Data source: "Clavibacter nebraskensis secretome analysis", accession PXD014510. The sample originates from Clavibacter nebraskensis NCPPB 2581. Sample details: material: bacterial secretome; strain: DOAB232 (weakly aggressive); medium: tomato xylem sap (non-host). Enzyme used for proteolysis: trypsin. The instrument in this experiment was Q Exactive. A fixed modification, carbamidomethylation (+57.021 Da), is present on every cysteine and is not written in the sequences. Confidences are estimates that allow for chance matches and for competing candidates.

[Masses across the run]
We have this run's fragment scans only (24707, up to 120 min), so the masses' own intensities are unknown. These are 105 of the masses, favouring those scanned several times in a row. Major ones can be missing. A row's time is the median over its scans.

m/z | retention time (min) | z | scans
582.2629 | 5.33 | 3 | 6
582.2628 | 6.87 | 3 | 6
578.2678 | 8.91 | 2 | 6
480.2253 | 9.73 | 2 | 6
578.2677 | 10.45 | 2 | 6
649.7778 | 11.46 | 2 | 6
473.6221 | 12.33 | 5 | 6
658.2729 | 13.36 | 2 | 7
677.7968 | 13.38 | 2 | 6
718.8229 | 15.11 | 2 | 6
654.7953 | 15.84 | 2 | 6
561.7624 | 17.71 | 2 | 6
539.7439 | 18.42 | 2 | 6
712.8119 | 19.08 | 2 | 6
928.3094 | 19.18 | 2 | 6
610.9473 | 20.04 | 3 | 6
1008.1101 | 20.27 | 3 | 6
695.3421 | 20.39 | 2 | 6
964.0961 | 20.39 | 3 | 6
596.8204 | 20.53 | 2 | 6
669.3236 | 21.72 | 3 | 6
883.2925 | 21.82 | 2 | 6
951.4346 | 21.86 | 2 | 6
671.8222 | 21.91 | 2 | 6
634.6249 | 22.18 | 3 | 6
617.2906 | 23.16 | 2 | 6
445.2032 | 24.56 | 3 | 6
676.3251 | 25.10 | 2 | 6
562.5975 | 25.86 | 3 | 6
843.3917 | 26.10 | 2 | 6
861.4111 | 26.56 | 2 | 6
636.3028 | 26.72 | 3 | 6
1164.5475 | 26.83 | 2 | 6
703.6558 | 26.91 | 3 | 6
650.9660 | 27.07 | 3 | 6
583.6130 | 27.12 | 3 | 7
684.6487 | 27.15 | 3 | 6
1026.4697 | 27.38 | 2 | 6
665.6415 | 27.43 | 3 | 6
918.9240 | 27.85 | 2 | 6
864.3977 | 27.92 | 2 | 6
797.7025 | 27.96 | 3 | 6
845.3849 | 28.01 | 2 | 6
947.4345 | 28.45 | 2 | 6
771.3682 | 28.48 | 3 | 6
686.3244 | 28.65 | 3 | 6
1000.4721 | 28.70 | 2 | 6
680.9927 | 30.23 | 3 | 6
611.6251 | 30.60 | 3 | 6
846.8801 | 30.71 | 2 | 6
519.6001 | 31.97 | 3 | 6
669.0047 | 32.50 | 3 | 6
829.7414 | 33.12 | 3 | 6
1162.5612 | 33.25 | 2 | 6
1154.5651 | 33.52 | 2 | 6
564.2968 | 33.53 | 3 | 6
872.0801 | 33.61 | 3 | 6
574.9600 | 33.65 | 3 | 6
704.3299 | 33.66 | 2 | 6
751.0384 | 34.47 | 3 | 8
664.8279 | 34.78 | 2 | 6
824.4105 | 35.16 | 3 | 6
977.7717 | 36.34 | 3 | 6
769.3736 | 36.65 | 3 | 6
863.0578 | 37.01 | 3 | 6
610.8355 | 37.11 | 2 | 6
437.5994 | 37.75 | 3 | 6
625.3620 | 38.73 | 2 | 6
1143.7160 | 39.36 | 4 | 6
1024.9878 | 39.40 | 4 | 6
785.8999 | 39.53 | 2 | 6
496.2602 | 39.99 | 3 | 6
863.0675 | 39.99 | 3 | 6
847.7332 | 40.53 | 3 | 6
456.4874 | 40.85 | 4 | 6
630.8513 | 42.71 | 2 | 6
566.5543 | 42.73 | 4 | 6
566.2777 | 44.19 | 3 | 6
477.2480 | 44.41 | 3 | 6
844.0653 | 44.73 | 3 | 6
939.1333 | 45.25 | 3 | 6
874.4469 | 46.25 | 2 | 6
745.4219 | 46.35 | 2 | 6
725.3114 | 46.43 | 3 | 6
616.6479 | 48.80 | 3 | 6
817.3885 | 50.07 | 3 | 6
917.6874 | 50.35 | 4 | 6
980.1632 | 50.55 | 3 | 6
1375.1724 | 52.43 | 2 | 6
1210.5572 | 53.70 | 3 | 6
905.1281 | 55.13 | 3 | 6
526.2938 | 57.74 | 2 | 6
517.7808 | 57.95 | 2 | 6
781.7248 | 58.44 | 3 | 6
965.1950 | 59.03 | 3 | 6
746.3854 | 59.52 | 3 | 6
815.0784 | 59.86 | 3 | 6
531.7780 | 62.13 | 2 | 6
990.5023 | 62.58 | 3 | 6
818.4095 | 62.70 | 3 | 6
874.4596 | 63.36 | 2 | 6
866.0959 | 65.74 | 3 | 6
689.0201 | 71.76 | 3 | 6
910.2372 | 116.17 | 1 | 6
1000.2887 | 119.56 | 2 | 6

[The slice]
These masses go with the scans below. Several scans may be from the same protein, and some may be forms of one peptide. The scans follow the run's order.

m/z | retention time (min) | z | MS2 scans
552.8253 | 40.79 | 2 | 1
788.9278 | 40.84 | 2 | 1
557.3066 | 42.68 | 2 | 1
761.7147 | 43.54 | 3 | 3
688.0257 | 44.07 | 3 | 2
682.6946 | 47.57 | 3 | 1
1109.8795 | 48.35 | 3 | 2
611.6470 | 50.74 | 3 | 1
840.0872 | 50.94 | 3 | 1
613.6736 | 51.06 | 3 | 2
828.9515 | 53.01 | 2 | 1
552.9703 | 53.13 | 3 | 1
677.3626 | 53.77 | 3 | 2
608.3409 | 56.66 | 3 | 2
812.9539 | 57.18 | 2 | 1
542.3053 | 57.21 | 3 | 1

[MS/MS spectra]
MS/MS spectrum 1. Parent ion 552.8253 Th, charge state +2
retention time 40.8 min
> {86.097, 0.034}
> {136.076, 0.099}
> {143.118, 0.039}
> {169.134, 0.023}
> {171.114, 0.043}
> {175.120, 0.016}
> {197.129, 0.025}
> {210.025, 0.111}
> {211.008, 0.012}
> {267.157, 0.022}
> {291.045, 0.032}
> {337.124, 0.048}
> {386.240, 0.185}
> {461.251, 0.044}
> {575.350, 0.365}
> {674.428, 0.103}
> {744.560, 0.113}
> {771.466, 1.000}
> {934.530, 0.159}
Identified fragments: y(1) = 175.120, y(5) = 575.350, y(6) = 674.428, y(7) = 771.466, y(7)²⁺ = 386.240, y(8) = 934.530, b(2) = 171.114, a(2) = 143.118, PV-CO internal = 169.134, PV internal = 197.129, Imm-L/I = 86.097, Imm-Y = 136.076
Ranked matches:
* AVYPVSTLVR - secure, 99%
From: Glycine dehydrogenase (decarboxylating) (gcvP, A0AAI9EL29)

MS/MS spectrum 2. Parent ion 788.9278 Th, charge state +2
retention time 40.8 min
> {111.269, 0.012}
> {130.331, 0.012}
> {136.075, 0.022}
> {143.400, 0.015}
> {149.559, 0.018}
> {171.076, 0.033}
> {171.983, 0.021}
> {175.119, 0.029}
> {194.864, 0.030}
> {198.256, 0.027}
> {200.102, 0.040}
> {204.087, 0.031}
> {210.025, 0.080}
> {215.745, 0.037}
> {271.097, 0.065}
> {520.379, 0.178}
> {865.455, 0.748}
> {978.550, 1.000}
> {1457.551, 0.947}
Identified fragments: y(1) = 175.119, y(8) = 865.455, y(9) = 978.550, b(2) = 200.102, Imm-Y = 136.075
Ranked matches:
* QATGAAVLSANYIAAR - uncertain, 55%
From: Glycine dehydrogenase (decarboxylating) (gcvP, A0AAI9EL29), if the peptide is right

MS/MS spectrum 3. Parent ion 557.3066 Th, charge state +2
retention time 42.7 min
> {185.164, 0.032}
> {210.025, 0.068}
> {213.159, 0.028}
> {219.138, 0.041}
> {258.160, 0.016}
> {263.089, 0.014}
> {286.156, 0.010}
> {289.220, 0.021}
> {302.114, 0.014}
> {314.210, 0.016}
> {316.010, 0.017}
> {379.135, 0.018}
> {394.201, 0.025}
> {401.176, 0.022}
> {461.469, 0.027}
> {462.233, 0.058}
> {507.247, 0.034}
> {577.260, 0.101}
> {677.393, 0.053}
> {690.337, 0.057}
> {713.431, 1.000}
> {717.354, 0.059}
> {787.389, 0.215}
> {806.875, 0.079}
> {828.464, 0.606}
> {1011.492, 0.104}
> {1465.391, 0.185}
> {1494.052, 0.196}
Identified fragments: y(7) = 713.431, y(8) = 828.464, b(2) = 286.156, b(3) = 401.176, a(2) = 258.160, VI-CO internal = 185.164, VI internal = 213.159, WD internal = 302.114
Ranked matches:
* VWDPSAVIAR - uncertain, 60%
From: Glycine dehydrogenase (decarboxylating) (gcvP, A0AAI9EL29), if the peptide is right

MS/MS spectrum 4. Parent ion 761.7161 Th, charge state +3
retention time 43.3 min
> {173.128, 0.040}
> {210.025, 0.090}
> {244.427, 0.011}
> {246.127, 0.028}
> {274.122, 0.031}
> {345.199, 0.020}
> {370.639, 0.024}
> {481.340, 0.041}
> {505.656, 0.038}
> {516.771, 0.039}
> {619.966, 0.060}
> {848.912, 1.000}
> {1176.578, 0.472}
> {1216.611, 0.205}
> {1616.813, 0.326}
Identified fragments: y(13) = 1176.578, y(18)²⁺ = 848.912, a(2) = 173.128, CL-CO internal = 246.127, CL internal = 274.122
Ranked matches:
* TVCLIPQSAHGTNAASAGLAGMR - uncertain, 60%
From: Glycine dehydrogenase (decarboxylating) (gcvP, A0AAI9EL29), if the peptide is right

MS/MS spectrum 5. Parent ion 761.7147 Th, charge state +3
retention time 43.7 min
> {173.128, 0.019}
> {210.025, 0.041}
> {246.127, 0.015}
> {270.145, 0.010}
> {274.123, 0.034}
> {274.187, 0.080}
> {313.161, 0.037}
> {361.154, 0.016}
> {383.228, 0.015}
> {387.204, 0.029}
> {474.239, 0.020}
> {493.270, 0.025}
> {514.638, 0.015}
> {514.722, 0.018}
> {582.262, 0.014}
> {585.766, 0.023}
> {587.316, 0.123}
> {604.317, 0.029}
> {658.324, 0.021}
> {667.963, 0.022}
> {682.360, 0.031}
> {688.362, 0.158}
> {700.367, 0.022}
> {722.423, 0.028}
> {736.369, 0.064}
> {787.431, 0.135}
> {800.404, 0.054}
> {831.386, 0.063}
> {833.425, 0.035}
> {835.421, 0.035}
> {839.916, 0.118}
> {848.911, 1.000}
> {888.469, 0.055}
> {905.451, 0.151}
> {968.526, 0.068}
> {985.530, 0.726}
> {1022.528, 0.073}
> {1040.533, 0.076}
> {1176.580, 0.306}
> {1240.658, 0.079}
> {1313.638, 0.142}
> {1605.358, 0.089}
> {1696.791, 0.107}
Identified fragments: y(6) = 604.317, y(9) = 833.425, y(13) = 1176.580, y(14) = 1313.638, y(16)²⁺ = 736.369, y(18) = 1696.791, y(18)²⁺ = 848.911, y(19)²⁺ = 905.451, b(3) = 361.154, b(4) = 474.239, b(5) = 587.316, y(7)-NH3 = 658.324, y(18)-H2O²⁺ = 839.916, a(2) = 173.128, CL-CO internal = 246.127, CL internal = 274.123, CLI internal = 387.204
Ranked matches:
* TVCLIPQSAHGTNAASAGLAGMR - probable, 90%
From: Glycine dehydrogenase (decarboxylating) (gcvP, A0AAI9EL29)

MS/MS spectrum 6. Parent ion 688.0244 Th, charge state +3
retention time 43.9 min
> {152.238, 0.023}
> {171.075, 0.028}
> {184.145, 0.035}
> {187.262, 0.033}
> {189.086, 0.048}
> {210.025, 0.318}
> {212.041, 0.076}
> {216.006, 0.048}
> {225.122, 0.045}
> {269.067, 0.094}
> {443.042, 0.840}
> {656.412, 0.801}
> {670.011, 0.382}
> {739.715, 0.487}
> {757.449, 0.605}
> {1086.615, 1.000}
Identified fragments: y(6) = 656.412, y(7) = 757.449, y(10) = 1086.615, b(2) = 189.086, b(2)-H2O = 171.075
Ranked matches:
* TSM(ox)IGLGYHDTITPAVITR - uncertain, 60%
From: Glycine dehydrogenase (decarboxylating) (gcvP, A0AAI9EL29), if the peptide is right

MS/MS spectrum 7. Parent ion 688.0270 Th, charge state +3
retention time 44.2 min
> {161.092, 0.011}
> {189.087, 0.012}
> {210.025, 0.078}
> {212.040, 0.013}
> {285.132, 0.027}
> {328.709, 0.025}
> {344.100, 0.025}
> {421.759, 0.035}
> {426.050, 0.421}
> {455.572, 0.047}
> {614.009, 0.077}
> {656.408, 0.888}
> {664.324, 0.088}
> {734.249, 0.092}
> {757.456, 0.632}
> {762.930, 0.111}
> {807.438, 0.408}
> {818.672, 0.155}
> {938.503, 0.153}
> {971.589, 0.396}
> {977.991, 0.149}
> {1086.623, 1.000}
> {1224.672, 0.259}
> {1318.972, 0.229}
Identified fragments: y(6) = 656.408, y(6)²⁺ = 328.709, y(7) = 757.456, y(9) = 971.589, y(10) = 1086.623, y(15)²⁺ = 807.438, b(2) = 189.087, a(2) = 161.092
Ranked matches:
* TSM(ox)IGLGYHDTITPAVITR - probable, 90%
From: Glycine dehydrogenase (decarboxylating) (gcvP, A0AAI9EL29)

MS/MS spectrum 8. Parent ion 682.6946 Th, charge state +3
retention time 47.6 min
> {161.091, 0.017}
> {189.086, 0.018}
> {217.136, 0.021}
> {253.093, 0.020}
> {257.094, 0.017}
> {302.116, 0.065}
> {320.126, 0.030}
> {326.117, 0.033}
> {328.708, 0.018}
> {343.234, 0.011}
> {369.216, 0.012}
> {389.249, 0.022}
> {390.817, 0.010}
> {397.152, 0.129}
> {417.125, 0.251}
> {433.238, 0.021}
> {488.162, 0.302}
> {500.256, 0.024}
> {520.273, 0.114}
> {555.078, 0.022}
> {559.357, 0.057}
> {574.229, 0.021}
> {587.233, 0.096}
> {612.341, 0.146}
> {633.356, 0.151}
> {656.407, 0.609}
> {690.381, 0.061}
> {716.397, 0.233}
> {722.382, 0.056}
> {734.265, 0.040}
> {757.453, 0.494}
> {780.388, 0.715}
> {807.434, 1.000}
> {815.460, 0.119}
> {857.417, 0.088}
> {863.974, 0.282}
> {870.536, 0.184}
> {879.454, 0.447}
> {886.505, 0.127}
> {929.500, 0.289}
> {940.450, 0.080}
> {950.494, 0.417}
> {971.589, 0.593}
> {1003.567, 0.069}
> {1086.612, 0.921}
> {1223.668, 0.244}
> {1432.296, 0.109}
Relative to scan 7, the neutral mass is about 16.00 Da lighter. Shared peaks include that scan's b(2), y(6), y(6)²⁺, y(7), y(9), y(10) and y(15)²⁺.
Identified fragments: y(3) = 389.249, y(5) = 559.357, y(6) = 656.407, y(6)²⁺ = 328.708, y(7) = 757.453, y(8) = 870.536, y(9) = 971.589, y(10) = 1086.612, y(11) = 1223.668, y(11)²⁺ = 612.341, y(13)²⁺ = 722.382, y(15)²⁺ = 807.434, y(16)²⁺ = 863.974, y(17)²⁺ = 929.500, b(2) = 189.086, b(3) = 320.126, b(3)-H2O = 302.116, a(2) = 161.091, HD internal = 253.093
Ranked matches:
* TSMIGLGYHDTITPAVITR - secure, 99%
From: Glycine dehydrogenase (decarboxylating) (gcvP, A0AAI9EL29)

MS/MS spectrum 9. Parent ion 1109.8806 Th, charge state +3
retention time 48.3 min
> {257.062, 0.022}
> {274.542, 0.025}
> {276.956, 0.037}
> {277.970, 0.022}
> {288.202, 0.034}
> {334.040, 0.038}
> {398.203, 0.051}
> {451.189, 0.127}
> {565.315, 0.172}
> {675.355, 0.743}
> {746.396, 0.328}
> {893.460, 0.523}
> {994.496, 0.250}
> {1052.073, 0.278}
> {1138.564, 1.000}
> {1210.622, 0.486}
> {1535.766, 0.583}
Identified fragments: y(7) = 675.355, y(8) = 746.396, y(9) = 893.460, b(12) = 1138.564, b(17) = 1535.766
Ranked matches:
* TAVDAGTRPATPAPASAPDIAEESSAFAPGAFGAR - uncertain, 60%
From: Glycine dehydrogenase (decarboxylating) (gcvP, A0AAI9EL29), if the peptide is right

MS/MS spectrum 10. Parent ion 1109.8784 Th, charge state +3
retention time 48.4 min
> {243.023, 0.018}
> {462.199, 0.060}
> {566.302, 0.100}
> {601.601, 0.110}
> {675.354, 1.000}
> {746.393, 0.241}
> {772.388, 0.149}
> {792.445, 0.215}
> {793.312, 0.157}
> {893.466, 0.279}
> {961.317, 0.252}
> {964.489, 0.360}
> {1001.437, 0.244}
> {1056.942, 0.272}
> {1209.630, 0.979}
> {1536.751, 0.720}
Identified fragments: y(7) = 675.354, y(8) = 746.393, y(9) = 893.466, y(10) = 964.489, b(8) = 772.388, b(13) = 1209.630
Ranked matches:
* TAVDAGTRPATPAPASAPDIAEESSAFAPGAFGAR - uncertain, 60%
From: Glycine dehydrogenase (decarboxylating) (gcvP, A0AAI9EL29), if the peptide is right

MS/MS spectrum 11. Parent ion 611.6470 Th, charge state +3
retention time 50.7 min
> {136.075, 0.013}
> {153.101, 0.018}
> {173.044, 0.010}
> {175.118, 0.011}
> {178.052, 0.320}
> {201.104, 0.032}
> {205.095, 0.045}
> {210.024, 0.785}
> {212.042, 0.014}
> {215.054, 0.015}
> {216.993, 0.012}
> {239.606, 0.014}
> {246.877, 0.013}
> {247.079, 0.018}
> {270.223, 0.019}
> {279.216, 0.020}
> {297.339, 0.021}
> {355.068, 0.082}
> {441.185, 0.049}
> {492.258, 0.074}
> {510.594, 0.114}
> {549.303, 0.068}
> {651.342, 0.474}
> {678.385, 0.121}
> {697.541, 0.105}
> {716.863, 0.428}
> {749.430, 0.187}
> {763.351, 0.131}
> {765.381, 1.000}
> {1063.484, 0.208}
Identified fragments: y(1) = 175.118, y(6) = 678.385, y(7) = 749.430, y(11)²⁺ = 549.303, y(13)²⁺ = 651.342, y(14)²⁺ = 716.863, y(15)²⁺ = 765.381, y(15)³⁺ = 510.594, b(2) = 205.095, Imm-Y = 136.075
Ranked matches:
* FGVPMGFGGPHAGYLAVR - probable, 90%
From: Glycine dehydrogenase (decarboxylating) (gcvP, A0AAI9EL29)

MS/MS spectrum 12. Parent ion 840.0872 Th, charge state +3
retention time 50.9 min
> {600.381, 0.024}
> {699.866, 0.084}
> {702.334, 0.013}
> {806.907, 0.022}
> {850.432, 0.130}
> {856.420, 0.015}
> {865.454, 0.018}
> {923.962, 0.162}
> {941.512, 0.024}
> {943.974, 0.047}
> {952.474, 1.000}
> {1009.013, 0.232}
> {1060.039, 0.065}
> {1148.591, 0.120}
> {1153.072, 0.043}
Identified fragments: y(6) = 600.381, y(9) = 941.512, y(13)²⁺ = 699.866, y(15)²⁺ = 806.907, y(16)²⁺ = 850.432, y(17)²⁺ = 923.962, y(18)²⁺ = 952.474, y(19)²⁺ = 1009.013, y(18)-NH3²⁺ = 943.974
Ranked matches:
* VDADTLGFSVDEATRPEDLAAVAR - probable, 90%
From: Glycine dehydrogenase (decarboxylating) (gcvP, A0AAI9EL29)

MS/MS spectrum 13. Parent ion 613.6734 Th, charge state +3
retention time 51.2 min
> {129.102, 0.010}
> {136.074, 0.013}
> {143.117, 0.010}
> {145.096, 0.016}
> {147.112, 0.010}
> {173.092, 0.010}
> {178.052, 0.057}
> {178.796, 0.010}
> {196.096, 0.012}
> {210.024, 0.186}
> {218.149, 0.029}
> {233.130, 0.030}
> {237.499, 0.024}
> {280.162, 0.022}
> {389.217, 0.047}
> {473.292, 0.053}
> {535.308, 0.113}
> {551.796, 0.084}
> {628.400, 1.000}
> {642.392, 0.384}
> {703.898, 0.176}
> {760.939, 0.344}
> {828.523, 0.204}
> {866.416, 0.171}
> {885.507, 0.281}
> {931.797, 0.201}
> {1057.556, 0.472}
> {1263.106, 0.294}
Identified fragments: y(1) = 147.112, y(2) = 218.149, y(6) = 628.400, y(8) = 828.523, y(14)²⁺ = 703.898, b(2) = 173.092, y(1)-H2O = 129.102, a(2) = 145.096
Ranked matches:
* ATM(ox)LGVLGHDSIPSLLAK - probable, 90%
From: Glycine dehydrogenase (decarboxylating) (gcvP, A0AAI9EL29)

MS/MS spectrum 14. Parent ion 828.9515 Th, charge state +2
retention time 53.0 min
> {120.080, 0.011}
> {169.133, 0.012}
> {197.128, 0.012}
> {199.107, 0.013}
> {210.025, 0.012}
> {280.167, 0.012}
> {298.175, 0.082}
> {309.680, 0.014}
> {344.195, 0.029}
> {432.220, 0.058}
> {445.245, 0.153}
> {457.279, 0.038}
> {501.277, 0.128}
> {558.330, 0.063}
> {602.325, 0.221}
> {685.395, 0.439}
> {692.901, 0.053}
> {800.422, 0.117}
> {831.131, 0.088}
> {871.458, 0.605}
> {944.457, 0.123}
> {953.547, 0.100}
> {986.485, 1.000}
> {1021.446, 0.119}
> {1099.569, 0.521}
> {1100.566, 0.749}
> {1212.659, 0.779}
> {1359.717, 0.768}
Identified fragments: y(4) = 501.277, y(6) = 685.395, y(7) = 800.422, y(8) = 871.458, y(9) = 986.485, y(10) = 1099.569, y(11) = 1212.659, y(12) = 1359.717, b(2) = 199.107, b(3) = 298.175, b(4) = 445.245, b(5) = 558.330, b(3)-H2O = 280.167, PV-CO internal = 169.133, PV internal = 197.128, PVF internal = 344.195, PVFL internal = 457.279, Imm-F = 120.080
Ranked matches:
* TPVFLIDADALPQTR - secure, 99%
From: Glycine dehydrogenase (decarboxylating) (gcvP, A0AAI9EL29)

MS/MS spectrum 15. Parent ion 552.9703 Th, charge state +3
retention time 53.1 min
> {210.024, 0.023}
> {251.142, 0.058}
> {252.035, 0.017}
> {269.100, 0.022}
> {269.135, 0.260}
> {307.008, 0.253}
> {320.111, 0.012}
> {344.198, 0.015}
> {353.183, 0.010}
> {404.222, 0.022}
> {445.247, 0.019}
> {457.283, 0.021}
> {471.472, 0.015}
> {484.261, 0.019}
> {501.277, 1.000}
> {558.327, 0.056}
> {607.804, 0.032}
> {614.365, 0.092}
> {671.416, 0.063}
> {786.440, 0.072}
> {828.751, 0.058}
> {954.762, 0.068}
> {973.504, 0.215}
Same neutral mass as scan 14, in a different charge state and at about the same time. Shared peaks include that scan's b(4), b(5) and y(4).
Identified fragments: y(3) = 404.222, y(4) = 501.277, y(4)²⁺ = 251.142, y(5) = 614.365, b(4) = 445.247, b(5) = 558.327, b(6) = 671.416, b(7) = 786.440, PVF internal = 344.198, PVFL internal = 457.283
Ranked matches:
* TPVFLIDADALPQTR - secure, 99%
From: Glycine dehydrogenase (decarboxylating) (gcvP, A0AAI9EL29)

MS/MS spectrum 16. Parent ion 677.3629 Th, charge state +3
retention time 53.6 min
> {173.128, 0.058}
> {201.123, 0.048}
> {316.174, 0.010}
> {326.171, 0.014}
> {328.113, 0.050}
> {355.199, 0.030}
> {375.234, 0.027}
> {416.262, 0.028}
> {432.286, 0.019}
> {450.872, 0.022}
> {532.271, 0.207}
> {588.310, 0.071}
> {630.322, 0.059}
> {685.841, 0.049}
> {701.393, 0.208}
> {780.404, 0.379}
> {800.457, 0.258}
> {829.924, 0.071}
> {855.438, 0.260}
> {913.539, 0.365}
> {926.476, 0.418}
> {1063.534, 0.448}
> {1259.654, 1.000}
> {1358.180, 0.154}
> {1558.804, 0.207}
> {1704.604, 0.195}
Identified fragments: y(3) = 375.234, y(7) = 855.438, y(8) = 926.476, y(9) = 1063.534, y(9)²⁺ = 532.271, y(11) = 1259.654, y(14) = 1558.804, b(2) = 201.123, y(12)-H2O²⁺ = 685.841, b(4)-H2O = 355.199, a(2) = 173.128, EPV internal = 326.171
Ranked matches:
* SLATVGIEPVHAAFFDTVR - probable, 90%
From: Glycine dehydrogenase (decarboxylating) (gcvP, A0AAI9EL29)
Probable second peptide in the scan: DPDILVLGDLQR/2 at m/z 677.37, with b(3) = 328.113, y(3) = 416.262, y(5) = 588.310, y(6) = 701.393

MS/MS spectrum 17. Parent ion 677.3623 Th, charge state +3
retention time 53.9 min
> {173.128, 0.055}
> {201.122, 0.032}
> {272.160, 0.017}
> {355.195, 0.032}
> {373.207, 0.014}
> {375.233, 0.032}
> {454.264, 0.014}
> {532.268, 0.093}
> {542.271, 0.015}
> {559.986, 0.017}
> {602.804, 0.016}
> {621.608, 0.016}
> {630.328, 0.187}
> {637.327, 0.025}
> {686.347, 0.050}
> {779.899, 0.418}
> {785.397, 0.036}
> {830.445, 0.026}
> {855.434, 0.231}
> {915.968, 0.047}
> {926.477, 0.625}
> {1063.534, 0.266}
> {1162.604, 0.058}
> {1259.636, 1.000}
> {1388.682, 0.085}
Same precursor as scan 16 and at about the same time. Shared peaks include scan 16's b(2), y(3), y(7), y(8), y(9), y(9)²⁺ and y(11).
Identified fragments: y(3) = 375.233, y(5) = 637.327, y(7) = 855.434, y(8) = 926.477, y(9) = 1063.534, y(9)²⁺ = 532.268, y(10) = 1162.604, y(11) = 1259.636, y(11)²⁺ = 630.328, y(12) = 1388.682, y(14)²⁺ = 779.899, b(2) = 201.122, b(3) = 272.160, b(4) = 373.207, y(12)-NH3²⁺ = 686.347, b(4)-H2O = 355.195, b(5)-H2O = 454.264, a(2) = 173.128
Ranked matches:
* SLATVGIEPVHAAFFDTVR - secure, 99%
From: Glycine dehydrogenase (decarboxylating) (gcvP, A0AAI9EL29)

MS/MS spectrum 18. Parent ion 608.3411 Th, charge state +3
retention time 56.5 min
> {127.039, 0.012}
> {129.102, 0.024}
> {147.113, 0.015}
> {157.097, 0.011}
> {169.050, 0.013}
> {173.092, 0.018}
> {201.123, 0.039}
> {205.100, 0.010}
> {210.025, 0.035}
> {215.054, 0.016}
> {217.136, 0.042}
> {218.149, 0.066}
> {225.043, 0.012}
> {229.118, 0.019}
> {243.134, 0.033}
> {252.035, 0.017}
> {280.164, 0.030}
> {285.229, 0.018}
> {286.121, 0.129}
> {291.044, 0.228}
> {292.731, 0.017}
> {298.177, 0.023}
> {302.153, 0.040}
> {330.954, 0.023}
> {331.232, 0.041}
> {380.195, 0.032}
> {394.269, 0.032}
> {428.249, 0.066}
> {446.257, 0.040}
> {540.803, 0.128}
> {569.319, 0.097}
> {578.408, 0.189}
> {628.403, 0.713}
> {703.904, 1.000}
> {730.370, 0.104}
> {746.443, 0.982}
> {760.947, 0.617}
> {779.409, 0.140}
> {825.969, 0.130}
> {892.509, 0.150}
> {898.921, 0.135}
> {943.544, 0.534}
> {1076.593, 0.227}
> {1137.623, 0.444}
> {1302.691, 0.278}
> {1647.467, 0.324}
Relative to scan 13, this peptide measures about 16.00 Da lighter. The peaks in common include that scan's b(2), y(1), y(2), y(6) and y(14)²⁺.
Identified fragments: y(1) = 147.113, y(2) = 218.149, y(3) = 331.232, y(6) = 628.403, y(9) = 943.544, y(10)²⁺ = 540.803, y(11) = 1137.623, y(11)²⁺ = 569.319, y(14)²⁺ = 703.904, y(16)²⁺ = 825.969, b(2) = 173.092, y(1)-H2O = 129.102, y(2)-NH3 = 201.123, b(3)-H2O = 286.121, GV internal = 157.097, SIP-H2O internal = 280.164, SIP internal = 298.177, MLG internal = 302.153
Ranked matches:
* ATMLGVLGHDSIPSLLAK - secure, 99%
From: Glycine dehydrogenase (decarboxylating) (gcvP, A0AAI9EL29)

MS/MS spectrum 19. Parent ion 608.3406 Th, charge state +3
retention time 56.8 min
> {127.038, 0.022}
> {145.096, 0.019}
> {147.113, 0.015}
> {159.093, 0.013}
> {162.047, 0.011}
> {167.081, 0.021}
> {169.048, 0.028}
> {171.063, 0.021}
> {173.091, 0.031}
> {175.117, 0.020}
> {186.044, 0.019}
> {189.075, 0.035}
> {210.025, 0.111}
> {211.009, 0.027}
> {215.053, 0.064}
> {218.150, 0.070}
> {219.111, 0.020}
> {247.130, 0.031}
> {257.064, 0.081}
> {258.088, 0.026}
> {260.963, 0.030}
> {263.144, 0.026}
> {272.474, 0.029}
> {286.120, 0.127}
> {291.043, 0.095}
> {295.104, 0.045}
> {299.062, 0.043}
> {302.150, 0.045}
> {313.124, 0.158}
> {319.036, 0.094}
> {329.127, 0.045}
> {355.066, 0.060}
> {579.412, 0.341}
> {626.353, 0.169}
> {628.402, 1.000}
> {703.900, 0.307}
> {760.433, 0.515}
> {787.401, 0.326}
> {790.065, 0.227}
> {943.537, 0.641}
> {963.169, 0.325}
The same precursor as scan 18 and at about the same time. Recurring here: that scan's b(2), y(1), y(2), y(6), y(9) and y(14)²⁺.
Identified fragments: y(1) = 147.113, y(2) = 218.150, y(6) = 628.402, y(9) = 943.537, y(14)²⁺ = 703.900, y(15)²⁺ = 760.433, b(2) = 173.091, b(3)-H2O = 286.120, a(2) = 145.096, MLG internal = 302.150
Ranked matches:
* ATMLGVLGHDSIPSLLAK - probable, 90%
From: Glycine dehydrogenase (decarboxylating) (gcvP, A0AAI9EL29)

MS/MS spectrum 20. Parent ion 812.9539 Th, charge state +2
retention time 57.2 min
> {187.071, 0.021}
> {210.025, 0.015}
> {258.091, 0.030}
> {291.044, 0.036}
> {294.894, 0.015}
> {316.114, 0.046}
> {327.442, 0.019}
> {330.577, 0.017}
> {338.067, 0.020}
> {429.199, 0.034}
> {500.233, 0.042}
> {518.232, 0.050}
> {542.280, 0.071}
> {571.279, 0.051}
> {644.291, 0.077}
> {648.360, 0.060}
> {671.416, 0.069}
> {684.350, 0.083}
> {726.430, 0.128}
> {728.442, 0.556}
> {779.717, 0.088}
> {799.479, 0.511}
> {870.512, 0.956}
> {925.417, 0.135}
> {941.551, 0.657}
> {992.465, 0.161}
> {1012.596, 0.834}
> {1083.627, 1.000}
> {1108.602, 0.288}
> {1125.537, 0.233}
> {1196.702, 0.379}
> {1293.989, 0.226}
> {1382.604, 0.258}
Identified fragments: y(6) = 671.416, y(7) = 728.442, y(8) = 799.479, y(9) = 870.512, y(10) = 941.551, y(11) = 1012.596, y(12) = 1083.627, y(13) = 1196.702, b(2) = 187.071, b(3) = 316.114, b(4) = 429.199, b(5) = 542.280, b(7) = 684.350
Ranked matches:
* ADEILAAAAAGGVNLLR - secure, 99%
From: Glycine dehydrogenase (decarboxylating) (gcvP, A0AAI9EL29)

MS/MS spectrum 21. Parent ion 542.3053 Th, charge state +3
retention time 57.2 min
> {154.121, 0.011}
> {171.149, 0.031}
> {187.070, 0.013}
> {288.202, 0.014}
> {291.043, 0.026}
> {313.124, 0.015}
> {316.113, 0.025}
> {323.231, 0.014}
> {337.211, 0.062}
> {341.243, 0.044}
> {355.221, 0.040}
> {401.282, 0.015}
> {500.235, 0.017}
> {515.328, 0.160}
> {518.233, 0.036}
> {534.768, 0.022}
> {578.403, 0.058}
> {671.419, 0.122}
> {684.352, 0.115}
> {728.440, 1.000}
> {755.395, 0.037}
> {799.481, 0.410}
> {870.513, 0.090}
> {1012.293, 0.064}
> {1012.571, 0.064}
The same neutral mass as scan 20, at another charge and at about the same time. Recurring here: scan 20's b(2), b(3), b(7), y(6), y(7), y(8) and y(9).
Identified fragments: y(2) = 288.202, y(3) = 401.282, y(4) = 515.328, y(6) = 671.419, y(7) = 728.440, y(8) = 799.481, y(9) = 870.513, b(2) = 187.070, b(3) = 316.113, b(7) = 684.352, b(8) = 755.395
Ranked matches:
* ADEILAAAAAGGVNLLR - secure, 99%
From: Glycine dehydrogenase (decarboxylating) (gcvP, A0AAI9EL29)

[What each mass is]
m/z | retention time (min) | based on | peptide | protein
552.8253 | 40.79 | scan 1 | AVYPVSTLVR | gcvP
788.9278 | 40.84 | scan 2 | QATGAAVLSANYIAAR (uncertain) | gcvP, if the peptide is right
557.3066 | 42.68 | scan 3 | VWDPSAVIAR (uncertain) | gcvP, if the peptide is right
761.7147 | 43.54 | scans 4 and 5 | TVCLIPQSAHGTNAASAGLAGMR | gcvP
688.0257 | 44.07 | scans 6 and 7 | TSM(ox)IGLGYHDTITPAVITR | gcvP
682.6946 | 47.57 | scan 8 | TSMIGLGYHDTITPAVITR | gcvP
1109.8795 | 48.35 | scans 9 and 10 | TAVDAGTRPATPAPASAPDIAEESSAFAPGAFGAR (uncertain) | gcvP, if the peptide is right
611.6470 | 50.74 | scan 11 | FGVPMGFGGPHAGYLAVR | gcvP
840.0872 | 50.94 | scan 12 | VDADTLGFSVDEATRPEDLAAVAR | gcvP
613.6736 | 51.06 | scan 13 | ATM(ox)LGVLGHDSIPSLLAK | gcvP
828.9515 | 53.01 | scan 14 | TPVFLIDADALPQTR | gcvP
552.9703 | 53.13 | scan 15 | TPVFLIDADALPQTR | gcvP
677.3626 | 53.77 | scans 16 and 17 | SLATVGIEPVHAAFFDTVR | gcvP
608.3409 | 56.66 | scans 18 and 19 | ATMLGVLGHDSIPSLLAK | gcvP
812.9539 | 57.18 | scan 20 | ADEILAAAAAGGVNLLR | gcvP
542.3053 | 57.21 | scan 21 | ADEILAAAAAGGVNLLR | gcvP

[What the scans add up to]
- Scans 1, 5, 7, 8, 11, 12, 13, 14, 15, 16, 17, 18, 19, 20 and 21: 9 peptides of Glycine dehydrogenase (decarboxylating) (gcvP, A0AAI9EL29). These scans cover residues 46-63, 106-124, 193-207, 298-315, 399-417, 424-464, 616-638 and 952-961 of its 991 residues. Scans 2, 3, 4, 6, 9 and 10 may belong here too.